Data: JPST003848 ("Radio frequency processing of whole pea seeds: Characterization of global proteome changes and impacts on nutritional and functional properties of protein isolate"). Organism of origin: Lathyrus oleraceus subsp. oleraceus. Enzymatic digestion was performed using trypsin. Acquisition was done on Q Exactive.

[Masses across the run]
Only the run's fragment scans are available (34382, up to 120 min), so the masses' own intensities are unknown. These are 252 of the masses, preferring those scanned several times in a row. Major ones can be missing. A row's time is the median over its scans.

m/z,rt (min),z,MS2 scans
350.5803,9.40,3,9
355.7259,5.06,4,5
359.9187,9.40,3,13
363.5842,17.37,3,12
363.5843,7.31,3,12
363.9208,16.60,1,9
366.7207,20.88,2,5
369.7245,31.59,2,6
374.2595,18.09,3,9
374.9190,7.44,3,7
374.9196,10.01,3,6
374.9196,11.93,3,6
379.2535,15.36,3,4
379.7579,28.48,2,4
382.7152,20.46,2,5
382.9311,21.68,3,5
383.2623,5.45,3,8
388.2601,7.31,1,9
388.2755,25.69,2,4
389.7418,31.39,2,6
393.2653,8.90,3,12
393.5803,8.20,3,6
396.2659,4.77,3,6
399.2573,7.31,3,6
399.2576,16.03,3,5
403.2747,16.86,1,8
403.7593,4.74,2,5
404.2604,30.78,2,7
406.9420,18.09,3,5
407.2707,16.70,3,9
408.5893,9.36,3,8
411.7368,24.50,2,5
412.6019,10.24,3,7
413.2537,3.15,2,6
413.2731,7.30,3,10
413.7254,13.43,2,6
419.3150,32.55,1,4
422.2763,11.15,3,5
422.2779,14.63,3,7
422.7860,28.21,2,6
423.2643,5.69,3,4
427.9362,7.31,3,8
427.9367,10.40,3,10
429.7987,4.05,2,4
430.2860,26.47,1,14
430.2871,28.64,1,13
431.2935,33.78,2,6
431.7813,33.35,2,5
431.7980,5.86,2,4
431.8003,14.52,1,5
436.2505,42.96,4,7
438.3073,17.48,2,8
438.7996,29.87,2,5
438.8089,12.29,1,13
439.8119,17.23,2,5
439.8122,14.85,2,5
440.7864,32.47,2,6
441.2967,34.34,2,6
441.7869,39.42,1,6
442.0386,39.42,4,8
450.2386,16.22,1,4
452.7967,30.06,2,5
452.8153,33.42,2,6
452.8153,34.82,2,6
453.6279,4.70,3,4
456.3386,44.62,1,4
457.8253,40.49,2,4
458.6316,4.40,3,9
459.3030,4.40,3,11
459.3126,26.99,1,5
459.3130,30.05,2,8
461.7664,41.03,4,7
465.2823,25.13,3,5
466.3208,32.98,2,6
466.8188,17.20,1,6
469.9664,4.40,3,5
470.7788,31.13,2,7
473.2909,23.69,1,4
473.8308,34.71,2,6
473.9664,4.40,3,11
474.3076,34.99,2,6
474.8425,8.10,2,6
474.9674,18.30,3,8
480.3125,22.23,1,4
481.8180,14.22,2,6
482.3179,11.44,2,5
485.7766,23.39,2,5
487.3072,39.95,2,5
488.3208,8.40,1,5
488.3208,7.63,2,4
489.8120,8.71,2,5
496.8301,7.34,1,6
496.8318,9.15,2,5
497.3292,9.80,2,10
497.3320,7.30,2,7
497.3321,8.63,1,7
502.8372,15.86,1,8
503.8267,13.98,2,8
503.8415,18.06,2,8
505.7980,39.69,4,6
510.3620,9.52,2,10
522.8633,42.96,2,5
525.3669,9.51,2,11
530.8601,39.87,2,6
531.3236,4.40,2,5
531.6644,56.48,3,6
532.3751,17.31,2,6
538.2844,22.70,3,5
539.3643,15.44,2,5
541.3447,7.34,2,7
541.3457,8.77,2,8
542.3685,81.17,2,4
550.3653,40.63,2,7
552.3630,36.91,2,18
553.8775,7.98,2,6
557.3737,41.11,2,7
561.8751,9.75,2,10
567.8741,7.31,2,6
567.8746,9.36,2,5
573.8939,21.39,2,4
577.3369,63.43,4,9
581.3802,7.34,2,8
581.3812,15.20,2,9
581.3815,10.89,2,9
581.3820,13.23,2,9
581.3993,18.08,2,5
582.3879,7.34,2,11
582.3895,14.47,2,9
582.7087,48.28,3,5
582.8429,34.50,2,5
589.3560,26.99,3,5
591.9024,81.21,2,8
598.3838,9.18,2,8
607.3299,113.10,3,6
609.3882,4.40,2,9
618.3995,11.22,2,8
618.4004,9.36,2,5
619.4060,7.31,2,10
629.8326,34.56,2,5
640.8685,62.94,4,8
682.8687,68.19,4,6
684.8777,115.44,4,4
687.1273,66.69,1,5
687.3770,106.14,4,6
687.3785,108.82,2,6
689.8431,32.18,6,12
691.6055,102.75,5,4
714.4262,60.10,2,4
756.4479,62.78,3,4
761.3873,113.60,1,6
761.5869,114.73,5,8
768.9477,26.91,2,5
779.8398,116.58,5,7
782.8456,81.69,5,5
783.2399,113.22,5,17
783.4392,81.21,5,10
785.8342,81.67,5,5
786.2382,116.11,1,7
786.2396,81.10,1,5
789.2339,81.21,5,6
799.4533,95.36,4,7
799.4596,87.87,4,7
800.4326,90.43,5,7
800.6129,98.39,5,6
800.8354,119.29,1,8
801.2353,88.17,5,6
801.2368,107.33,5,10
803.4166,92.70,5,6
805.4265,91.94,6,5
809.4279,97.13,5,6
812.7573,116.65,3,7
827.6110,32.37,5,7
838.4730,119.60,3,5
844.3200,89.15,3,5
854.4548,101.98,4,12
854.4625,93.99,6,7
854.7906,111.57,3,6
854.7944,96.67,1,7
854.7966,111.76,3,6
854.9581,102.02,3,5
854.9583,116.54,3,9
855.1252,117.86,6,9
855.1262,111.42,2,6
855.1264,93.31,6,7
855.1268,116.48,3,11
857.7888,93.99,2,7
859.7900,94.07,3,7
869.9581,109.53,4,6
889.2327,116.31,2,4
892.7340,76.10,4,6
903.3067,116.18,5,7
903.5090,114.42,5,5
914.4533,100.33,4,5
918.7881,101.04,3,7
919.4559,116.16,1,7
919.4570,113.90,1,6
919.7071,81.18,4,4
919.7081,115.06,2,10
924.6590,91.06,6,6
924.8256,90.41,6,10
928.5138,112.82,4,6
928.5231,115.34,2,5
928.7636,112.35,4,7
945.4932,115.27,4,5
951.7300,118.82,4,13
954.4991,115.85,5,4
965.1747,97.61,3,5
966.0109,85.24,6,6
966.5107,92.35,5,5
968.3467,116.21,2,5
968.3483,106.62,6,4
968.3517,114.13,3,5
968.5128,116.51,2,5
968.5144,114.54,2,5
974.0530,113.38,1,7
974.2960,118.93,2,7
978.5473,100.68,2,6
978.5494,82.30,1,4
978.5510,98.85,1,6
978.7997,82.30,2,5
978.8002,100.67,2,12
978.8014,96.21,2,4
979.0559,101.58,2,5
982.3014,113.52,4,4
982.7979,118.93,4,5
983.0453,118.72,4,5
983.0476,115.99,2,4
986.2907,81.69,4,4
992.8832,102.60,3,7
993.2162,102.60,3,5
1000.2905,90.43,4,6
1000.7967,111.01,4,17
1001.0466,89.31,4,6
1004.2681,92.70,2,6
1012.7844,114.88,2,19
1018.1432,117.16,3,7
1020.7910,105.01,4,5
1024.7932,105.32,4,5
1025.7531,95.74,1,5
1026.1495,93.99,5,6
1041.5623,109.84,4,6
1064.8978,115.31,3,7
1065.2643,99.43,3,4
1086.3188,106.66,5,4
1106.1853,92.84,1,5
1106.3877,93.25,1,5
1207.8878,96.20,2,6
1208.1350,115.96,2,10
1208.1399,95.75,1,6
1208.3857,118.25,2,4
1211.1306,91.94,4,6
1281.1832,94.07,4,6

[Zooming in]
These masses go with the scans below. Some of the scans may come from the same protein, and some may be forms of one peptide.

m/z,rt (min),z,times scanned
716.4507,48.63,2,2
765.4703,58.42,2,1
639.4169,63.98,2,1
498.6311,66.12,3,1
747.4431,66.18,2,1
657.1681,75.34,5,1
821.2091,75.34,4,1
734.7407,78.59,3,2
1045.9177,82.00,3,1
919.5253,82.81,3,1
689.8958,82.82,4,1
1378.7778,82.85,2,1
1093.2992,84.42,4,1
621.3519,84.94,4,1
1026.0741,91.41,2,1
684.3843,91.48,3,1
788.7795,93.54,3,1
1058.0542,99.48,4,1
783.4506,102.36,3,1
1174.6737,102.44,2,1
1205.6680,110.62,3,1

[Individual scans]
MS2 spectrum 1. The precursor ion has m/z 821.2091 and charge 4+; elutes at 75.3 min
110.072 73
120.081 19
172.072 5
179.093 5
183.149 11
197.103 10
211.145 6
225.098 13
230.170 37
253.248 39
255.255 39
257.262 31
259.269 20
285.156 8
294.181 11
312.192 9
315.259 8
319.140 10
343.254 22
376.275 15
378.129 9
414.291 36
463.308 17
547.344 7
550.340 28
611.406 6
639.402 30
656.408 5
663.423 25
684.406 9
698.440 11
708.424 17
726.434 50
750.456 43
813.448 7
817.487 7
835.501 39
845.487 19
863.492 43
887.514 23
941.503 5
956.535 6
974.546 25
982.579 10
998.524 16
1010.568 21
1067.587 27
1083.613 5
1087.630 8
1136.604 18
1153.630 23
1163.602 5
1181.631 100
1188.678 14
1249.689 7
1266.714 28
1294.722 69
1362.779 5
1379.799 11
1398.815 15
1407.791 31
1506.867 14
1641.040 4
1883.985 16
What it could be:
  (+229.16)-LAPQSHFGNIIVFDDPITLSHSLSSK(+229.16) (99%)
Source protein: Disease resistance response protein 206 (PI206, P13240)
Annotated peaks:
  1181.631 b9
  110.072 imm. H
  726.434 b5
  750.456 y5
  863.492 b6
  835.501 a6
  230.170 cleaved tag
  414.291 b2
  1407.791 b11
  639.402 b4
  550.340 y3
  1067.587 b8
  974.546 y7
  663.423 y4
  887.514 y6
  1153.630 a9
  343.254 b1
  1010.568 b7
  120.081 imm. F
  845.487 b6-18
  708.424 b5-18
  463.308 y2
  1883.985 b15
  376.275 y1
  1398.815 y11
  1506.867 b12
  1188.678 y9
  225.098 int(SH)
  183.149 int(PI-28)
  294.181 int(PIT-18)
  698.440 a5
  1379.799 a11
  319.140 int(FGN)
  197.103 int(SH-28)
  312.192 int(PIT)
  378.129 int(FDD)
  1087.630 y8
  315.259 a1
  285.156 int(GNI)
  211.145 int(PI)
  611.406 a4
  956.535 y7-18
  172.072 int(GN)

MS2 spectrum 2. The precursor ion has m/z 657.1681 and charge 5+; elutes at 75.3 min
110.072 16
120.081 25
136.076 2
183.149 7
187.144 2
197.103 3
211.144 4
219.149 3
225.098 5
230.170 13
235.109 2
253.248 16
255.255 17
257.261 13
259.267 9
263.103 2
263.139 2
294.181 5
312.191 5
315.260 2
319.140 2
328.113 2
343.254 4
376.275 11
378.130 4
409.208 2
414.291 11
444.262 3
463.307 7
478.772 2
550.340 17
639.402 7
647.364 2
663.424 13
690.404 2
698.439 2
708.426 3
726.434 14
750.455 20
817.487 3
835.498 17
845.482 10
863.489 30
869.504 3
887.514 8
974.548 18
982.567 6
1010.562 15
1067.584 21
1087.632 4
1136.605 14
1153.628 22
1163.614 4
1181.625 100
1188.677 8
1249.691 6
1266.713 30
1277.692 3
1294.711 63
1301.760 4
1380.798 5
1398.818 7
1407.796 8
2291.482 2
Same neutral mass as scan 1, in a different charge state and at about the same time. The peaks in common include that scan's y3, y4, y5, y6, y7, y8, y9 and y11.
What it could be:
  (+229.16)-LAPQSHFGNIIVFDDPITLSHSLSSK(+229.16) (99%)
Source protein: Disease resistance response protein 206 (PI206, P13240)
Annotated peaks:
  1181.625 b9
  1294.711 b10
  863.489 b6
  1266.713 a10
  120.081 imm. F
  1153.628 a9
  1067.584 b8
  750.455 y5
  974.548 y7
  550.340 y3
  835.498 a6
  110.072 imm. H
  1010.562 b7
  726.434 b5
  663.424 y4
  230.170 cleaved tag
  414.291 b2
  376.275 y1
  845.482 b6-18
  1407.796 b11
  887.514 y6
  1188.677 y9
  639.402 b4
  183.149 int(PI-28)
  1398.818 y11
  463.307 y2
  982.567 a7
  225.098 int(SH)
  1380.798 y11-18
  312.191 int(PIT)
  294.181 int(PIT-18)
  1163.614 b9-18
  1301.760 y10
  211.144 int(PI)
  1087.632 y8
  378.130 int(FDD)
  343.254 b1
  197.103 int(SH-28)
  869.504 y6-18
  708.426 b5-18
  1277.692 b10-17
  444.262 y6^2
  319.140 int(FGN)
  698.439 a5
  235.109 int(FD-28)
  263.103 int(FD)
  478.772 y7-18^2
  328.113 int(DDP)
  315.260 a1

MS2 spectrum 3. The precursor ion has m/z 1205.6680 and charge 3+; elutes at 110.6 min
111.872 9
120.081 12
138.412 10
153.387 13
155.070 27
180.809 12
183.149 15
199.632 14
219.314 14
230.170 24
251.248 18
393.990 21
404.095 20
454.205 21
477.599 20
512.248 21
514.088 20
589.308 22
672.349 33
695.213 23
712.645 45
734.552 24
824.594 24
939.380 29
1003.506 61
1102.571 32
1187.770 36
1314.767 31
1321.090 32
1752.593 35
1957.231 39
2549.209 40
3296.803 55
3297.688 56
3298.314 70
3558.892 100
What it could be: no reliable match

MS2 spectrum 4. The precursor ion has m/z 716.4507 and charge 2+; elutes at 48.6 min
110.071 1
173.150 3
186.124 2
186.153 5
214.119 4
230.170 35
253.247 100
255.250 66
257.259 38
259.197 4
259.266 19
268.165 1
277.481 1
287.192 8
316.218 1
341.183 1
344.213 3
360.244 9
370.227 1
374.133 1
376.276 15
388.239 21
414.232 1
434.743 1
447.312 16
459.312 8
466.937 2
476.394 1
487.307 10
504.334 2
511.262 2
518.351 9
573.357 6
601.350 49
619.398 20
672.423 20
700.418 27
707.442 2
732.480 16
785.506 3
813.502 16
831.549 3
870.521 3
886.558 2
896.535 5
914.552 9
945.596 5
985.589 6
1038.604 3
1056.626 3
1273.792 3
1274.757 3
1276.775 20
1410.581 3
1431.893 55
What it could be:
  (+229.16)-GTVNVLTAAK(+229.16) (99%)
Source protein: NAD-dependent epimerase/dehydratase domain-containing protein (KIW84_063590, A0A9D4W9Y0)
Annotated peaks:
  1431.893 parent
  601.350 b4
  230.170 cleaved tag
  700.418 b5
  388.239 b2
  672.423 a5
  619.398 y4
  813.502 b6
  732.480 y5
  447.312 y2
  376.276 y1
  487.307 b3
  518.351 y3
  360.244 a2
  914.552 b7
  287.192 b1
  459.312 a3
  573.357 y9^2
  985.589 b8
  945.596 y7
  896.535 b7-18
  259.197 a1
  214.119 int(VN)
  785.506 a6
  831.549 y6
  1056.626 b9
  707.442 parent-18^2
  186.124 int(VN-28)
  886.558 a7
  370.227 b2-18
  414.232 int(TVNV)

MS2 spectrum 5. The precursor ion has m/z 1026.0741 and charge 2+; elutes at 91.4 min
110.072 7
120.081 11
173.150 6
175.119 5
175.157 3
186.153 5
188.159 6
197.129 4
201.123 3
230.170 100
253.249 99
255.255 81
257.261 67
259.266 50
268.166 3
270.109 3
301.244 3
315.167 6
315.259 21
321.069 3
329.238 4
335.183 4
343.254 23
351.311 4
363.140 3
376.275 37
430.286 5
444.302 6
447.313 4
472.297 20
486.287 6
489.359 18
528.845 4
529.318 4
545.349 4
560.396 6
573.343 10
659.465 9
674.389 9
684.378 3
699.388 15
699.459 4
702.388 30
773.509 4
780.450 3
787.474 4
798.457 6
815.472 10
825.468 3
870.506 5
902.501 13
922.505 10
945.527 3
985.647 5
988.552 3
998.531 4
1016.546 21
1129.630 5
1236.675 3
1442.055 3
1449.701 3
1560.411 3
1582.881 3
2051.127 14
What it could be:
  [+229.1629]-IETELSNIC[+45.9877]NGILK[+229.1629] (90%)
Source protein: a variant or close relative of 14-3-3-like protein (P46266)
Annotated peaks:
  230.170 cleaved tag
  376.275 y1
  702.388 b4
  343.254 b1
  315.259 a1
  1016.546 b7
  472.297 b2
  489.359 y2
  2051.127 parent
  902.501 b6
  573.343 b3
  922.505 y6
  815.472 b5
  659.465 y4
  674.389 a4
  315.167 int(LSN)
  444.302 a2
  1129.630 b8
  545.349 a3
  773.509 y5
  787.474 a5
  998.531 b7-18
  684.378 b4-18
  988.552 a7
  321.069 int(C[+45.9877]NG)
  1449.701 b11
  1236.675 y9

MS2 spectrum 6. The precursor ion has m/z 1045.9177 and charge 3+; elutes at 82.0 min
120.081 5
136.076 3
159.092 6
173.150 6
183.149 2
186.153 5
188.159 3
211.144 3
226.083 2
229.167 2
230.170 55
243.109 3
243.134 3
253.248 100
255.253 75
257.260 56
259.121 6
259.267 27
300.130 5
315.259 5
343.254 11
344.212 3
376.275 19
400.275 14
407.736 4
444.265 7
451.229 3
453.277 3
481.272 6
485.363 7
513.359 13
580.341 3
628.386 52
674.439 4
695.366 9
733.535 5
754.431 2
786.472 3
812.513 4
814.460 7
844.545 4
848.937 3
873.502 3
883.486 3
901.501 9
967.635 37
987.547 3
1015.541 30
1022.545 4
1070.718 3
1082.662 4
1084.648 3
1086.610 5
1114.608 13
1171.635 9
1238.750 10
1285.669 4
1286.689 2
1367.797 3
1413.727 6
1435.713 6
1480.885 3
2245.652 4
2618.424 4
What it could be:
  (+229.16)-LGIDWSNVGNQLELEGVDSFK(+229.16)K(+229.16) (99%)
Source protein: Transaldolase (KIW84_036279, A0A9D5B6T3)
Annotated peaks:
  230.170 cleaved tag
  628.386 b4
  967.635 y4
  1015.541 b7
  376.275 y1
  400.275 b2
  1114.608 b8
  513.359 b3
  343.254 b1
  1238.750 y7
  901.501 b6
  1171.635 b9
  814.460 b5
  485.363 a3
  159.092 imm. W
  1413.727 b11
  733.535 y2
  315.259 a1
  120.081 imm. F
  300.130 int(GNQ)
  1086.610 a8
  1082.662 y5
  1285.669 b10
  883.486 b6-18
  873.502 a6
  987.547 a7
  1367.797 y8
  1480.885 y9
  786.472 a5

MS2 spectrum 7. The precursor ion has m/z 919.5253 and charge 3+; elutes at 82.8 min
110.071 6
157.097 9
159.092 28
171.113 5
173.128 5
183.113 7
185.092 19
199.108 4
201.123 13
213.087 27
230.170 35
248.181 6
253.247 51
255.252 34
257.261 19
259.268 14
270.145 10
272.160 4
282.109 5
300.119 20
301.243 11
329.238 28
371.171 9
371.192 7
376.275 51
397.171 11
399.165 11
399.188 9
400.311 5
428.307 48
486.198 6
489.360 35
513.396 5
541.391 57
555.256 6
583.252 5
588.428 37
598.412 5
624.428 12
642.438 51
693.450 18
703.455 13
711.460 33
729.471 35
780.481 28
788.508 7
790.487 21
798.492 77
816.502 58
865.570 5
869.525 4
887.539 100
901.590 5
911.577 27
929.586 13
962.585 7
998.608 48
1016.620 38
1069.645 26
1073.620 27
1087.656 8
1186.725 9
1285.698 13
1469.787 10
What it could be:
  (+229.16)-VVITSSISAVTPSPDWPSDVIK(+229.16) (99%)
Source protein: NAD-dependent epimerase/dehydratase domain-containing protein (KIW84_063590, A0A9D4W9Y0)
Annotated peaks:
  887.539 y6
  798.492 b6-18
  816.502 b6
  541.391 b3
  642.438 b4
  376.275 y1
  428.307 b2
  998.608 b8-18
  1016.620 b8
  588.428 y3
  489.360 y2
  230.170 cleaved tag
  729.471 b5
  711.460 b5-18
  329.238 b1
  159.092 imm. W
  911.577 b7-18
  213.087 int(PD)
  1073.620 y7
  1069.645 b9-18
  790.487 y5
  300.119 int(SPD)
  185.092 int(PS)
  201.123 int(SI)
  703.455 y4
  929.586 b7
  1285.698 y9
  624.428 b4-18
  301.243 a1
  399.165 int(PDW)
  397.171 int(PSPD)
  1469.787 y11
  157.097 int(PS-28)
  371.171 int(WPS)
  399.188 int(PSDV)
  1186.725 b10
  1087.656 b9
  788.508 a6
  183.113 int(SI-18)
  486.198 int(SPDW)
  513.396 a3
  282.109 int(SPD-18)
  400.311 a2
  901.590 a7
  583.252 int(PSPDW)
  171.113 int(AV)
  173.128 int(SI-28)
  199.108 int(TP)
  869.525 y6-18
  272.160 int(ISA)

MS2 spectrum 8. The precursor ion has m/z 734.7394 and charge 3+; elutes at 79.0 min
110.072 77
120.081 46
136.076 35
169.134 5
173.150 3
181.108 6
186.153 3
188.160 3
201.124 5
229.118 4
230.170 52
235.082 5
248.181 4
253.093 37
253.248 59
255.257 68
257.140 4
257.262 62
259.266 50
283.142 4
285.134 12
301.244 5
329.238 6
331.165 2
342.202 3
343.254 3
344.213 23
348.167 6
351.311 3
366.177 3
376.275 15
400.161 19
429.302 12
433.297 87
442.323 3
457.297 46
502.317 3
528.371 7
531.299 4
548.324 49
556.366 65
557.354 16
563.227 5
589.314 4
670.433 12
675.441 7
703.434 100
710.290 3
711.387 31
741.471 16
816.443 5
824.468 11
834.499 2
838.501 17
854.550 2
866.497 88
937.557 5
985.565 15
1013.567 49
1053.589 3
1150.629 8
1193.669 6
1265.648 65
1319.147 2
What it could be:
  (+229.16)-NLVFYFHDILYN(+0.98)GK(+229.16) (99%)
Source protein: Disease resistance response protein 206 (PI206, P13240)
Annotated peaks:
  703.434 b4
  866.497 b5
  433.297 y2
  110.072 imm. H
  556.366 b3
  1265.648 b8
  230.170 cleaved tag
  548.324 y3
  1013.567 b6
  120.081 imm. F
  457.297 b2
  253.093 int(HD)
  136.076 imm. Y
  711.387 y4
  344.213 b1
  400.161 int(FHD)
  838.501 a5
  376.275 y1
  985.565 a6
  429.302 a2
  285.134 int(FH)
  824.468 y5
  1150.629 b7
  528.371 a3
  675.441 a4
  563.227 int(YFHD)
  937.557 y6
  201.124 int(DI-28)
  257.140 int(FH-28)
  229.118 int(DI)
  531.299 y3-17
  342.202 int(DIL)
  366.177 int(HDI)

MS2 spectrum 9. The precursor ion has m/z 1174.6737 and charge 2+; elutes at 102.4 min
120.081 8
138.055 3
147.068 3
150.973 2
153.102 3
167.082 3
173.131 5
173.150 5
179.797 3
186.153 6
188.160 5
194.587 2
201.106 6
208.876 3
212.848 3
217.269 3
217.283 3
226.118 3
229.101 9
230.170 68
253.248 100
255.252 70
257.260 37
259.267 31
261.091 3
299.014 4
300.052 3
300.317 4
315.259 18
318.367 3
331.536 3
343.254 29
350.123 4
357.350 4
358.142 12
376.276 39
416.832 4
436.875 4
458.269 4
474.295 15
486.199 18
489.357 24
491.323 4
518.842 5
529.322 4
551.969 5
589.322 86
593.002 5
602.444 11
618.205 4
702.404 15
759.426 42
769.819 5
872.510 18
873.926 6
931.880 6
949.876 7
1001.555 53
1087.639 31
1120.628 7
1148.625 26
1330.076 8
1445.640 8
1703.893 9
What it could be:
  (+229.16)-LMDLGLEFIPMEQIIK(+229.16) (99%)
Source protein: NAD-dependent epimerase/dehydratase domain-containing protein (KIW84_063590, A0A9D4W9Y0)
Annotated peaks:
  589.322 b3
  230.170 cleaved tag
  1001.555 b7
  759.426 b5
  376.276 y1
  1087.639 y7
  343.254 b1
  1148.625 b8
  489.357 y2
  872.510 b6
  486.199 int(PMEQ)
  315.259 a1
  702.404 b4
  474.295 b2
  358.142 int(PME)
  602.444 y3
  229.101 int(PM)
  120.081 imm. F
  1120.628 a8
  201.106 int(PM-28)
  261.091 int(ME)

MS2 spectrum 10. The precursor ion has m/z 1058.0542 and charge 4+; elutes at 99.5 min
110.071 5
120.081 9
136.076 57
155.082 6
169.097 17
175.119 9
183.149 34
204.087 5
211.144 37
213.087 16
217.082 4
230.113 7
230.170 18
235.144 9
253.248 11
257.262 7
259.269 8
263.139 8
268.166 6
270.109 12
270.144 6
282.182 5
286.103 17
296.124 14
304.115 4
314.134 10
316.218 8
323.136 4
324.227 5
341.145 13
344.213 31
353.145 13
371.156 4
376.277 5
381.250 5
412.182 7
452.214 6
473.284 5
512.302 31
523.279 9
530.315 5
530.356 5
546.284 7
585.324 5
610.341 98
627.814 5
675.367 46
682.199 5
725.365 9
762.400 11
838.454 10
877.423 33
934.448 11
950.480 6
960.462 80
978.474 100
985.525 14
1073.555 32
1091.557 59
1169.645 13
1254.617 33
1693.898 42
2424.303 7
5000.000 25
What it could be:
  (+229.16)-NPAYSDTLYVAPLIGPDTVSTMPDQALLAFIDHGAVAR (90%)
Source protein: Transaldolase (KIW84_036279, A0A9D5B6T3)
Annotated peaks:
  978.474 b7
  610.341 y6
  960.462 b7-18
  1091.557 b8
  136.076 imm. Y
  675.367 b4
  1693.898 y16
  211.144 int(PL)
  183.149 int(PL-28)
  1254.617 b9
  877.423 b6
  1073.555 b8-18
  512.302 b3
  344.213 b1
  230.170 cleaved tag
  169.097 int(PA)
  286.103 int(SDT-18)
  213.087 int(PD)
  985.525 y9
  296.124 int(PDT-18)
  1169.645 y11
  341.145 int(PDQ)
  270.109 int(GPD)
  762.400 b5
  314.134 int(PDT)
  838.454 y8
  235.144 int(YV-28)
  120.081 imm. F
  725.365 y7
  175.119 y1
  263.139 int(YV)
  316.218 a1
  412.182 int(PDQA)
  950.480 a7
  268.166 int(VAP)
  155.082 int(GP)
  110.071 imm. H
  585.324 y11^2
  282.182 int(APL)
  381.250 int(VAPL)
  473.284 y5
  324.227 int(PLI)
  371.156 int(GPDT)
  304.115 int(SDT)
  217.082 int(DT)

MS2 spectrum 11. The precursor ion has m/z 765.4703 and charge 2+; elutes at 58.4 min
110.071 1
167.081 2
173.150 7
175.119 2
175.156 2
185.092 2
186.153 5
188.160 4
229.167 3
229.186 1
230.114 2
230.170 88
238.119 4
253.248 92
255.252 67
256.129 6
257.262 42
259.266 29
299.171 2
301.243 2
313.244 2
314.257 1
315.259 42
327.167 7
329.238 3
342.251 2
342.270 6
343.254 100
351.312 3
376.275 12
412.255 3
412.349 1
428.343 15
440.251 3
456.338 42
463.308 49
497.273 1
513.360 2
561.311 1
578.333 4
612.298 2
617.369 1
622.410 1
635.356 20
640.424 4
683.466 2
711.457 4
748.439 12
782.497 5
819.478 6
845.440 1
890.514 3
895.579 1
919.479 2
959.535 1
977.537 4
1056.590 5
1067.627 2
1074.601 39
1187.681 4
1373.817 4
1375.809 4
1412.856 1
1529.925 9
What it could be:
  (+229.16)-LIPSAALGDSK(+229.16) (99%)
Source protein: a variant or close relative of 14-3-3-like protein (P46266)
Annotated peaks:
  343.254 b1
  230.170 cleaved tag
  463.308 y2
  315.259 a1
  456.338 b2
  1074.601 y9
  635.356 y4
  428.343 a2
  748.439 y5
  376.275 y1
  1529.925 parent
  327.167 int(PSAA)
  256.129 int(PSA)
  819.478 y6
  1056.590 y9-18
  782.497 b6
  578.333 y3
  711.457 b5
  1187.681 y10
  640.424 b4
  977.537 y8
  238.119 int(PSA-18)
  890.514 y7
  440.251 int(PSAAL)
  185.092 int(PS)
  683.466 a5
  1067.627 b9
  167.081 int(PS-18)
  230.114 int(SAA)
  959.535 y8-18
  561.311 y3-17
  895.579 b7
  497.273 int(PSAALG)
  622.410 b4-18

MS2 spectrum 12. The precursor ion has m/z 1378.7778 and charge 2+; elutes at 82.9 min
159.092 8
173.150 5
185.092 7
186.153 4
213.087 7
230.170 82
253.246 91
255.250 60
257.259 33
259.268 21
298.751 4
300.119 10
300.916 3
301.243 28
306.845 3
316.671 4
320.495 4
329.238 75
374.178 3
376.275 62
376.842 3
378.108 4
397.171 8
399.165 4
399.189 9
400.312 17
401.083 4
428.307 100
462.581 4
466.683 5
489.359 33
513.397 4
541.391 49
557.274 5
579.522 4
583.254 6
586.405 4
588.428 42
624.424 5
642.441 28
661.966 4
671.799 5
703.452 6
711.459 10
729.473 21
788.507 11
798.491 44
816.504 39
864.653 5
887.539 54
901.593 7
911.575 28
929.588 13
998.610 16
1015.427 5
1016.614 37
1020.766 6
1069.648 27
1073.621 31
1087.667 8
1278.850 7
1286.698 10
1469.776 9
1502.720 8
Same neutral mass as scan 7, at another charge and at about the same time. Shared peaks include that scan's b9, y1, y2, y3, y4, y6, y7 and y11.
What it could be:
  (+229.16)-VVITSSISAVTPSPDWPSDVIK(+229.16) (99%)
Source protein: NAD-dependent epimerase/dehydratase domain-containing protein (KIW84_063590, A0A9D4W9Y0)
Annotated peaks:
  428.307 b2
  230.170 cleaved tag
  329.238 b1
  376.275 y1
  887.539 y6
  541.391 b3
  798.491 b6-18
  588.428 y3
  816.504 b6
  1016.614 b8
  489.359 y2
  1073.621 y7
  642.441 b4
  301.243 a1
  911.575 b7-18
  1069.648 b9-18
  729.473 b5
  400.312 a2
  998.610 b8-18
  929.588 b7
  788.507 a6
  711.459 b5-18
  300.119 int(SPD)
  1469.776 y11
  399.189 int(PSDV)
  397.171 int(PSPD)
  1087.667 b9
  159.092 imm. W
  213.087 int(PD)
  901.593 a7
  185.092 int(PS)
  703.452 y4
  583.254 int(PSPDW)
  624.424 b4-18
  513.397 a3
  399.165 int(PDW)

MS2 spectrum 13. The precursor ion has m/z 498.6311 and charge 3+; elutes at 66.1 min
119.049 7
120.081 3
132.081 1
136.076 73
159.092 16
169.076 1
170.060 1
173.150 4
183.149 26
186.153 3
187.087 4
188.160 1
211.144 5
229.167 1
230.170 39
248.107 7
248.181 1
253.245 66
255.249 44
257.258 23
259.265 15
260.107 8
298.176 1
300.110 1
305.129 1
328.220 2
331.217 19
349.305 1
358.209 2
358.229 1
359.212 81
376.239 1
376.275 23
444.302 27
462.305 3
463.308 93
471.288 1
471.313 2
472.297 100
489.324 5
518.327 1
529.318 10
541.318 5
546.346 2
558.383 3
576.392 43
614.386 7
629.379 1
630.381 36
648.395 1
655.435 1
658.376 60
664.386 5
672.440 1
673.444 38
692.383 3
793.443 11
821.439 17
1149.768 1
What it could be:
  (+229.16)-ELWYPLSK(+229.16) (99%)
Source protein: NAD-dependent epimerase/dehydratase domain-containing protein (KIW84_063590, A0A9D4W9Y0)
Annotated peaks:
  472.297 b2
  463.308 y2
  359.212 b1
  136.076 imm. Y
  658.376 b3
  576.392 y3
  230.170 cleaved tag
  673.444 y4
  630.381 a3
  444.302 a2
  183.149 int(PL-28)
  376.275 y1
  331.217 a1
  821.439 b4
  159.092 imm. W
  793.443 a4
  211.144 int(PL)
  558.383 y3-18
  328.220 y4-18^2
  655.435 y4-18
  298.176 int(PLS)

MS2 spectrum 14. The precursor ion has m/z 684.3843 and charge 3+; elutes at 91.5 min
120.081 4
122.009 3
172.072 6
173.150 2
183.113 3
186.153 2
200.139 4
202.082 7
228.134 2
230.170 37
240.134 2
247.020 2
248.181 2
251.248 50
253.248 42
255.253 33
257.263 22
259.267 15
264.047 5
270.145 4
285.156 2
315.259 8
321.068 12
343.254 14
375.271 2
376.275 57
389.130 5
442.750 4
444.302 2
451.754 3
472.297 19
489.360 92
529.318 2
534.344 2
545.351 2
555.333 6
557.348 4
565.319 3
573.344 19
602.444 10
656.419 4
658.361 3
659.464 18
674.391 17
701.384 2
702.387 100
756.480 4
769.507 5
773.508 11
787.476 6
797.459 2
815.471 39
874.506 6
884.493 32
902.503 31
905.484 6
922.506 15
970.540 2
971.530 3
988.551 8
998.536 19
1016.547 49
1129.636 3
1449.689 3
Same neutral mass as scan 5, in a different charge state and at about the same time. Shared peaks include scan 5's b7, b8, b11, y1, y2, y4, y5 and y6.
What it could be:
  [+229.1629]-IETELSNIC[+45.9877]NGILK[+229.1629] (90%)
Source protein: a variant or close relative of 14-3-3-like protein (P46266)
Annotated peaks:
  702.387 b4
  489.360 y2
  376.275 y1
  1016.547 b7
  815.471 b5
  230.170 cleaved tag
  884.493 b6-18
  902.503 b6
  998.536 b7-18
  573.344 b3
  472.297 b2
  659.464 y4
  674.391 a4
  922.506 y6
  343.254 b1
  321.068 int(C[+45.9877]NG)
  773.508 y5
  602.444 y3
  988.551 a7
  315.259 a1
  202.082 int(SN)
  172.072 int(NG)
  905.484 y6-17
  874.506 a6
  787.476 a5
  555.333 b3-18
  264.047 int(C[+45.9877]N)
  756.480 y5-17
  200.139 int(NI-28)
  1129.636 b8
  1449.689 b11
  444.302 a2
  545.351 a3
  228.134 int(NI)
  797.459 b5-18
  285.156 int(NGI)

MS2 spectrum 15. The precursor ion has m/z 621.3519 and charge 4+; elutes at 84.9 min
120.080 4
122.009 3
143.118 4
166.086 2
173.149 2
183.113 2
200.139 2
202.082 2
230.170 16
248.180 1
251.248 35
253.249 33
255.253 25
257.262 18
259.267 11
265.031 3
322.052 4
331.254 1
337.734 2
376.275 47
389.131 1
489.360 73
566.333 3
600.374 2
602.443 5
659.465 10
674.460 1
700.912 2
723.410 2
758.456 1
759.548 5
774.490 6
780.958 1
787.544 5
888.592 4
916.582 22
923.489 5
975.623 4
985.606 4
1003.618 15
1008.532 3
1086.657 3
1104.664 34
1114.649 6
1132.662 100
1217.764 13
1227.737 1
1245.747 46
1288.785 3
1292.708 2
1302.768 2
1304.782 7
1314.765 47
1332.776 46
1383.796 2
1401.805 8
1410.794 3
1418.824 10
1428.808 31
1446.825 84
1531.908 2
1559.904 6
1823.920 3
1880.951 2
What it could be:
  [+229.1629]-SK[+229.1629]IESELSNIC[+45.9877]DGILK[+229.1629] (90%)
Source protein: 14-3-3-like protein (P46266)
Annotated peaks:
  1132.662 b6
  1446.825 b9
  489.360 y2
  1314.765 b8-18
  376.275 y1
  1332.776 b8
  1245.747 b7
  1104.664 a6
  1428.808 b9-18
  916.582 b4
  230.170 cleaved tag
  1003.618 b5
  1418.824 a9
  659.465 y4
  1304.782 a8
  774.490 y5
  1114.649 b6-18
  1559.904 b10
  787.544 b3
  923.489 y6
  602.443 y3
  759.548 a3
  985.606 b5-18
  975.623 a5
  888.592 a4
  322.052 int(C[+45.9877]DG)
  1823.920 b12
  265.031 int(C[+45.9877]D)
  202.082 int(SN)
  1531.908 a10
  337.734 b2^2
  1880.951 b13
  1227.737 b7-18
  674.460 b2

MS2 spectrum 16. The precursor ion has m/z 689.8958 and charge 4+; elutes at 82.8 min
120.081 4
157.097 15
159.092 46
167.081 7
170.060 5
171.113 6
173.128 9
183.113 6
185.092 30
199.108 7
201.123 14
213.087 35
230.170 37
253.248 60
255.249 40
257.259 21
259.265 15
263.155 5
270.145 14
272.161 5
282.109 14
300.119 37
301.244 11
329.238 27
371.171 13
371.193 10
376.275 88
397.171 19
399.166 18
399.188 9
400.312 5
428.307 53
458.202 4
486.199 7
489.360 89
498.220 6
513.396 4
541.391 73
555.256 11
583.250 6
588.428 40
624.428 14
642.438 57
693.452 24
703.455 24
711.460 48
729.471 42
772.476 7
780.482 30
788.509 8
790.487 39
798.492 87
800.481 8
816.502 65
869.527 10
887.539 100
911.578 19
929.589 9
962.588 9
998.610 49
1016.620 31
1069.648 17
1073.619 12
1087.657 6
The same neutral mass as scan 7, at another charge and at about the same time. Shared peaks include scan 7's b9, y1, y2, y3, y4, y5, y6 and y7.
What it could be:
  (+229.16)-VVITSSISAVTPSPDWPSDVIK(+229.16) (99%)
Source protein: NAD-dependent epimerase/dehydratase domain-containing protein (KIW84_063590, A0A9D4W9Y0)
Annotated peaks:
  887.539 y6
  489.360 y2
  376.275 y1
  798.492 b6-18
  541.391 b3
  816.502 b6
  642.438 b4
  428.307 b2
  998.610 b8-18
  711.460 b5-18
  159.092 imm. W
  729.471 b5
  588.428 y3
  790.487 y5
  300.119 int(SPD)
  230.170 cleaved tag
  213.087 int(PD)
  1016.620 b8
  185.092 int(PS)
  329.238 b1
  703.455 y4
  911.578 b7-18
  397.171 int(PSPD)
  399.166 int(PDW)
  1069.648 b9-18
  157.097 int(PS-28)
  282.109 int(SPD-18)
  201.123 int(SI)
  624.428 b4-18
  371.171 int(WPS)
  1073.619 y7
  301.244 a1
  869.527 y6-18
  929.589 b7
  399.188 int(PSDV)
  173.128 int(SI-28)
  788.509 a6
  486.199 int(SPDW)
  772.476 y5-18
  199.108 int(TP)
  167.081 int(PS-18)
  171.113 int(AV)
  1087.657 b9
  583.250 int(PSPDW)
  183.113 int(SI-18)
  400.312 a2
  272.161 int(ISA)
  513.396 a3

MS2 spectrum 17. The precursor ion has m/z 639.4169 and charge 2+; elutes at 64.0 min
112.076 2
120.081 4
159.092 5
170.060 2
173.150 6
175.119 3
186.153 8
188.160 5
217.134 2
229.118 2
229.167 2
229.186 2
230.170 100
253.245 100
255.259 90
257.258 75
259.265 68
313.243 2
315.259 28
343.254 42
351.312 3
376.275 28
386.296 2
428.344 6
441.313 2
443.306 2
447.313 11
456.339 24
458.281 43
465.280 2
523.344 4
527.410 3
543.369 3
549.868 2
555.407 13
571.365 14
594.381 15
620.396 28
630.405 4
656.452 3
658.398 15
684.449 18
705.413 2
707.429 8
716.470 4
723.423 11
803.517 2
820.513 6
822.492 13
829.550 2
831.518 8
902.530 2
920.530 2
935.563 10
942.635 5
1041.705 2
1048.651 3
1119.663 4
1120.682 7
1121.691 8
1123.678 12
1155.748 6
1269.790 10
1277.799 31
What it could be:
  (+229.16)-LIVEFAK(+229.16) (99%)
Source protein: Arginine/serine-rich splicing factor (KIW84_031773, A0A9D5AXV7)
Annotated peaks:
  230.170 cleaved tag
  343.254 b1
  315.259 a1
  376.275 y1
  456.339 b2
  684.449 b4
  594.381 y3
  555.407 b3
  822.492 y5
  447.313 y2
  723.423 y4
  831.518 b5
  428.344 a2
  630.405 parent-18^2
  120.081 imm. F
  656.452 a4
  527.410 a3
  705.413 y4-18
Likely interfering peptide: (+229.16)-IDLSPFK(+229.16) [z=2] - b2 458.281, y2 523.344, b3 571.365, y3 620.396, b4 658.398, y4 707.429, y5 820.513

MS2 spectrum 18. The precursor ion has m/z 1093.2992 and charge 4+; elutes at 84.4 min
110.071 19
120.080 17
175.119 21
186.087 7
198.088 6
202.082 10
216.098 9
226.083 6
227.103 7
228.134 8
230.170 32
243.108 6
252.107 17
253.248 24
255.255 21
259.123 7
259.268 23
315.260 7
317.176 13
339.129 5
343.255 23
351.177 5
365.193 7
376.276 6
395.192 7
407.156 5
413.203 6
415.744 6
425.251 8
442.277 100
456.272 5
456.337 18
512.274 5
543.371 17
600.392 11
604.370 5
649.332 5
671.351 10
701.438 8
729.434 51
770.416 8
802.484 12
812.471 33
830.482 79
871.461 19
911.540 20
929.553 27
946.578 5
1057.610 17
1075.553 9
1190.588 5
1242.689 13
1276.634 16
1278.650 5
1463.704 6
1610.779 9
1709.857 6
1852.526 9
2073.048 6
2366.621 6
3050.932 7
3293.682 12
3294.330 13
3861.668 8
What it could be:
  (+229.16)-LLSGETVQNASNSQQPESVVHNIVFWSNGFTVNDGPLR (90%)
Source protein: Plant UBX domain-containing protein 3 (KIW84_014847, A0A9D5BP25)
Annotated peaks:
  442.277 y4
  830.482 b6
  729.434 b5
  812.471 b6-18
  230.170 cleaved tag
  929.553 b7
  343.255 b1
  175.119 y1
  911.540 b7-18
  110.071 imm. H
  871.461 y8
  456.337 b2
  1057.610 b8
  120.080 imm. F
  252.107 int(HN)
  543.371 b3
  1276.634 y12
  1242.689 b10
  802.484 a6
  600.392 b4
  202.082 int(SN)
  671.351 y6
  1075.553 y10
  216.098 int(SQ)
  228.134 int(VQ)
  770.416 y7
  701.438 a5
  425.251 y4-17
  365.193 int(HNI)
  315.260 a1
  186.087 int(NA)
  227.103 int(PE)
  2073.048 y18
  243.108 int(QN)
  198.088 int(SQ-18)
  413.203 int(PESV)
  649.332 int(PESVVH)
  512.274 int(PESVV)
  351.177 int(VHN)

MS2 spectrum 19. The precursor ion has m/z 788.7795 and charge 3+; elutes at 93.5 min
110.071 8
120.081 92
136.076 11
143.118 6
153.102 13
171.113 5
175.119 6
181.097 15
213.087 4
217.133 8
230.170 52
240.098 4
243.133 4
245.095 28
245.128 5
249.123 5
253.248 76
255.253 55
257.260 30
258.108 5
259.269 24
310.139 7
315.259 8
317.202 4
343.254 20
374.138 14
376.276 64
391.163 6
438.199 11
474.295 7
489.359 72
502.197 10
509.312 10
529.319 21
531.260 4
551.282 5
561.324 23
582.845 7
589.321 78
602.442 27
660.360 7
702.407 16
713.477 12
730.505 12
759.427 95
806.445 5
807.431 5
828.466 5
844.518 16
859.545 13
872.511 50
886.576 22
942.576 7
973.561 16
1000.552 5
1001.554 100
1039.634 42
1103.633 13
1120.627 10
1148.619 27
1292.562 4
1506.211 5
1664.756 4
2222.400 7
Against scan 9, this peptide measures about 15.98 Da heavier. Recurring here: that scan's b4, b5, b6, b7, b8, y1, y2 and y3. Shifted by that mass: that scan's y7 to 1103.633.
What it could be:
  (+229.16)-LMDLGLEFIPM(+15.99)EQIIK(+229.16) (99%)
Source protein: NAD-dependent epimerase/dehydratase domain-containing protein (KIW84_063590, A0A9D4W9Y0)
Annotated peaks:
  1001.554 b7
  759.427 b5
  120.081 imm. F
  589.321 b3
  489.359 y2
  376.276 y1
  230.170 cleaved tag
  872.511 b6
  1039.634 y7-64
  245.095 int(PM(+15.99))
  602.442 y3
  1148.619 b8
  561.324 a3
  343.254 b1
  844.518 a6
  702.407 b4
  973.561 a7
  374.138 int(PM(+15.99)E)
  859.545 y5
  1103.633 y7
  730.505 y4
  713.477 y4-17
  502.197 int(PM(+15.99)EQ)
  1120.627 a8
  315.259 a1
  474.295 b2
  942.576 y6-64
  143.118 int(LG-28)
  171.113 int(LG)
  258.108 int(EQ)
  243.133 int(LE)
  240.098 int(EQ-18)

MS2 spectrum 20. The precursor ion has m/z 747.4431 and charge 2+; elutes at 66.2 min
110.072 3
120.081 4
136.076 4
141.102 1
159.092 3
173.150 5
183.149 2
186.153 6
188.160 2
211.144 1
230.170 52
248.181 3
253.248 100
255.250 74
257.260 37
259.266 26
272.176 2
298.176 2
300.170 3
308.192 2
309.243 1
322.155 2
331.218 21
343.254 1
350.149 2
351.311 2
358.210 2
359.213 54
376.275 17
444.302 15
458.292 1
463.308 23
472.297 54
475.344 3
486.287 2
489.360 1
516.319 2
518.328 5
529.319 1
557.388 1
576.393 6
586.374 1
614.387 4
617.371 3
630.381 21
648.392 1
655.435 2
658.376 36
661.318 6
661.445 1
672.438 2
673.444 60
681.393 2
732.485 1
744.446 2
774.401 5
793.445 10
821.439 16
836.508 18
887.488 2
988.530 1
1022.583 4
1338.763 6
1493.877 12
Same neutral mass as scan 13, in a different charge state and at about the same time. The peaks in common include scan 13's b1, b2, b3, b4, y1, y2, y3 and y4.
What it could be:
  (+229.16)-ELWYPLSK(+229.16) (99%)
Source protein: NAD-dependent epimerase/dehydratase domain-containing protein (KIW84_063590, A0A9D4W9Y0)
Annotated peaks:
  673.444 y4
  359.213 b1
  472.297 b2
  230.170 cleaved tag
  658.376 b3
  463.308 y2
  331.218 a1
  630.381 a3
  836.508 y5
  376.275 y1
  821.439 b4
  444.302 a2
  1493.877 parent
  793.445 a4
  576.393 y3
  1022.583 y6
  136.076 imm. Y
  159.092 imm. W
  300.170 int(LW)
  322.155 int(WY-28)
  272.176 int(LW-28)
  183.149 int(PL-28)
  350.149 int(WY)
  298.176 int(PLS)
  655.435 y4-18
  211.144 int(PL)
Likely interfering peptide: (+229.16)-NMGEILTSGGASYASVVK(+229.16) [z=3] - y2 475.344, b4 661.318, y4 661.445, y5 732.485, b5 774.401, b6 887.488, b7 988.530

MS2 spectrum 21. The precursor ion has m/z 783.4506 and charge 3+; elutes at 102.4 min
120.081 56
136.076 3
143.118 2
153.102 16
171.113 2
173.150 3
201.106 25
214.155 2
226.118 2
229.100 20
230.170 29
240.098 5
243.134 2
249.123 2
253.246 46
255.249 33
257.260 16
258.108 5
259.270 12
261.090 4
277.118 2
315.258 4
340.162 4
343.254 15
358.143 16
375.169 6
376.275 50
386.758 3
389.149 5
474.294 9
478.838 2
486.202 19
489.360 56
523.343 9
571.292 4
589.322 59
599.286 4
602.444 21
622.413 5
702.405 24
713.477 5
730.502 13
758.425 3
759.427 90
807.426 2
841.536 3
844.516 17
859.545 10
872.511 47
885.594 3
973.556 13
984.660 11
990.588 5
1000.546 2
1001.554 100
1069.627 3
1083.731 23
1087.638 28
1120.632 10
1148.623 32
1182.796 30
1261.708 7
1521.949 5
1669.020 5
Same neutral mass as scan 9, at another charge and at about the same time. The peaks in common include scan 9's b5, b6, b7, b8, y1, y2, y3 and y7.
What it could be:
  (+229.16)-LMDLGLEFIPMEQIIK(+229.16) (99%)
Source protein: NAD-dependent epimerase/dehydratase domain-containing protein (KIW84_063590, A0A9D4W9Y0)
Annotated peaks:
  1001.554 b7
  759.427 b5
  589.322 b3
  120.081 imm. F
  489.360 y2
  376.275 y1
  872.511 b6
  1148.623 b8
  230.170 cleaved tag
  1087.638 y7
  201.106 int(PM-28)
  702.405 b4
  602.444 y3
  229.100 int(PM)
  486.202 int(PMEQ)
  844.516 a6
  358.143 int(PME)
  343.254 b1
  730.502 y4
  973.556 y6-17
  859.545 y5
  1120.632 a8
  474.294 b2
  1261.708 b9
  240.098 int(EQ-18)
  258.108 int(EQ)
  389.149 int(MEQ)
  990.588 y6
  713.477 y4-17
  315.258 a1
  599.286 int(PMEQI)
  261.090 int(ME)
  841.536 y5-18
  1069.627 y7-18
  277.118 int(EF)
  249.123 int(EF-28)
  143.118 int(LG-28)
  243.134 int(LE)
  171.113 int(LG)

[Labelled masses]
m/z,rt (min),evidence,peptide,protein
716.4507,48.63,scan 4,(+229.16)-GTVNVLTAAK(+229.16),NAD-dependent epimerase/dehydratase domain-containing protein (A0A9D4W9Y0)
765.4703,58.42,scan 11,(+229.16)-LIPSAALGDSK(+229.16),a variant or close relative of 14-3-3-like protein (P46266)
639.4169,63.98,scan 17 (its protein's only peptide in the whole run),(+229.16)-LIVEFAK(+229.16),Arginine/serine-rich splicing factor (A0A9D5AXV7) (rests on one peptide)
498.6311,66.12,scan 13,(+229.16)-ELWYPLSK(+229.16),NAD-dependent epimerase/dehydratase domain-containing protein (A0A9D4W9Y0)
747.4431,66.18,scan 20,(+229.16)-ELWYPLSK(+229.16),NAD-dependent epimerase/dehydratase domain-containing protein (A0A9D4W9Y0)
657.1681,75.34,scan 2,(+229.16)-LAPQSHFGNIIVFDDPITLSHSLSSK(+229.16),PI206
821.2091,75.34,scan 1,(+229.16)-LAPQSHFGNIIVFDDPITLSHSLSSK(+229.16),PI206
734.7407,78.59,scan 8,(+229.16)-NLVFYFHDILYN(+0.98)GK(+229.16),PI206
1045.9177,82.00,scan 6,(+229.16)-LGIDWSNVGNQLELEGVDSFK(+229.16)K(+229.16),Transaldolase (A0A9D5B6T3)
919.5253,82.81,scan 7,(+229.16)-VVITSSISAVTPSPDWPSDVIK(+229.16),NAD-dependent epimerase/dehydratase domain-containing protein (A0A9D4W9Y0)
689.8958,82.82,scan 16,(+229.16)-VVITSSISAVTPSPDWPSDVIK(+229.16),NAD-dependent epimerase/dehydratase domain-containing protein (A0A9D4W9Y0)
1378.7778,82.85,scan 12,(+229.16)-VVITSSISAVTPSPDWPSDVIK(+229.16),NAD-dependent epimerase/dehydratase domain-containing protein (A0A9D4W9Y0)
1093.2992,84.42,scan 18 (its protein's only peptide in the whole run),(+229.16)-LLSGETVQNASNSQQPESVVHNIVFWSNGFTVNDGPLR,Plant UBX domain-containing protein 3 (A0A9D5BP25) (rests on one peptide)
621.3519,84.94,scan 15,[+229.1629]-SK[+229.1629]IESELSNIC[+45.9877]DGILK[+229.1629],14-3-3-like protein (P46266)
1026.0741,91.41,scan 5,[+229.1629]-IETELSNIC[+45.9877]NGILK[+229.1629],a variant or close relative of 14-3-3-like protein (P46266)
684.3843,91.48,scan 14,[+229.1629]-IETELSNIC[+45.9877]NGILK[+229.1629],a variant or close relative of 14-3-3-like protein (P46266)
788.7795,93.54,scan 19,(+229.16)-LMDLGLEFIPM(+15.99)EQIIK(+229.16),NAD-dependent epimerase/dehydratase domain-containing protein (A0A9D4W9Y0)
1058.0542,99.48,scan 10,(+229.16)-NPAYSDTLYVAPLIGPDTVSTMPDQALLAFIDHGAVAR,Transaldolase (A0A9D5B6T3)
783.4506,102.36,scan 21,(+229.16)-LMDLGLEFIPMEQIIK(+229.16),NAD-dependent epimerase/dehydratase domain-containing protein (A0A9D4W9Y0)
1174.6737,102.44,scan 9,(+229.16)-LMDLGLEFIPMEQIIK(+229.16),NAD-dependent epimerase/dehydratase domain-containing protein (A0A9D4W9Y0)
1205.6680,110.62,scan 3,no label,-

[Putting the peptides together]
- Scans 1, 2 and 8: 2 peptides of Disease resistance response protein 206 (PI206, P13240). These scans cover residues 33-46 and 67-92 of its 184 residues.
- Scans 4, 7, 9, 12, 13, 16, 19, 20 and 21: 4 peptides of NAD-dependent epimerase/dehydratase domain-containing protein (KIW84_063590, A0A9D4W9Y0). These scans cover residues 126-135, 142-163, 178-185 and 314-329 of its 342 residues.
- Scans 5, 11, 14 and 15: 3 peptides of 14-3-3-like protein (P46266) or of its close relatives.
- Scans 6 and 10: 2 peptides of Transaldolase (KIW84_036279, A0A9D5B6T3). These scans cover residues 345-382 and 401-422 of its 452 residues.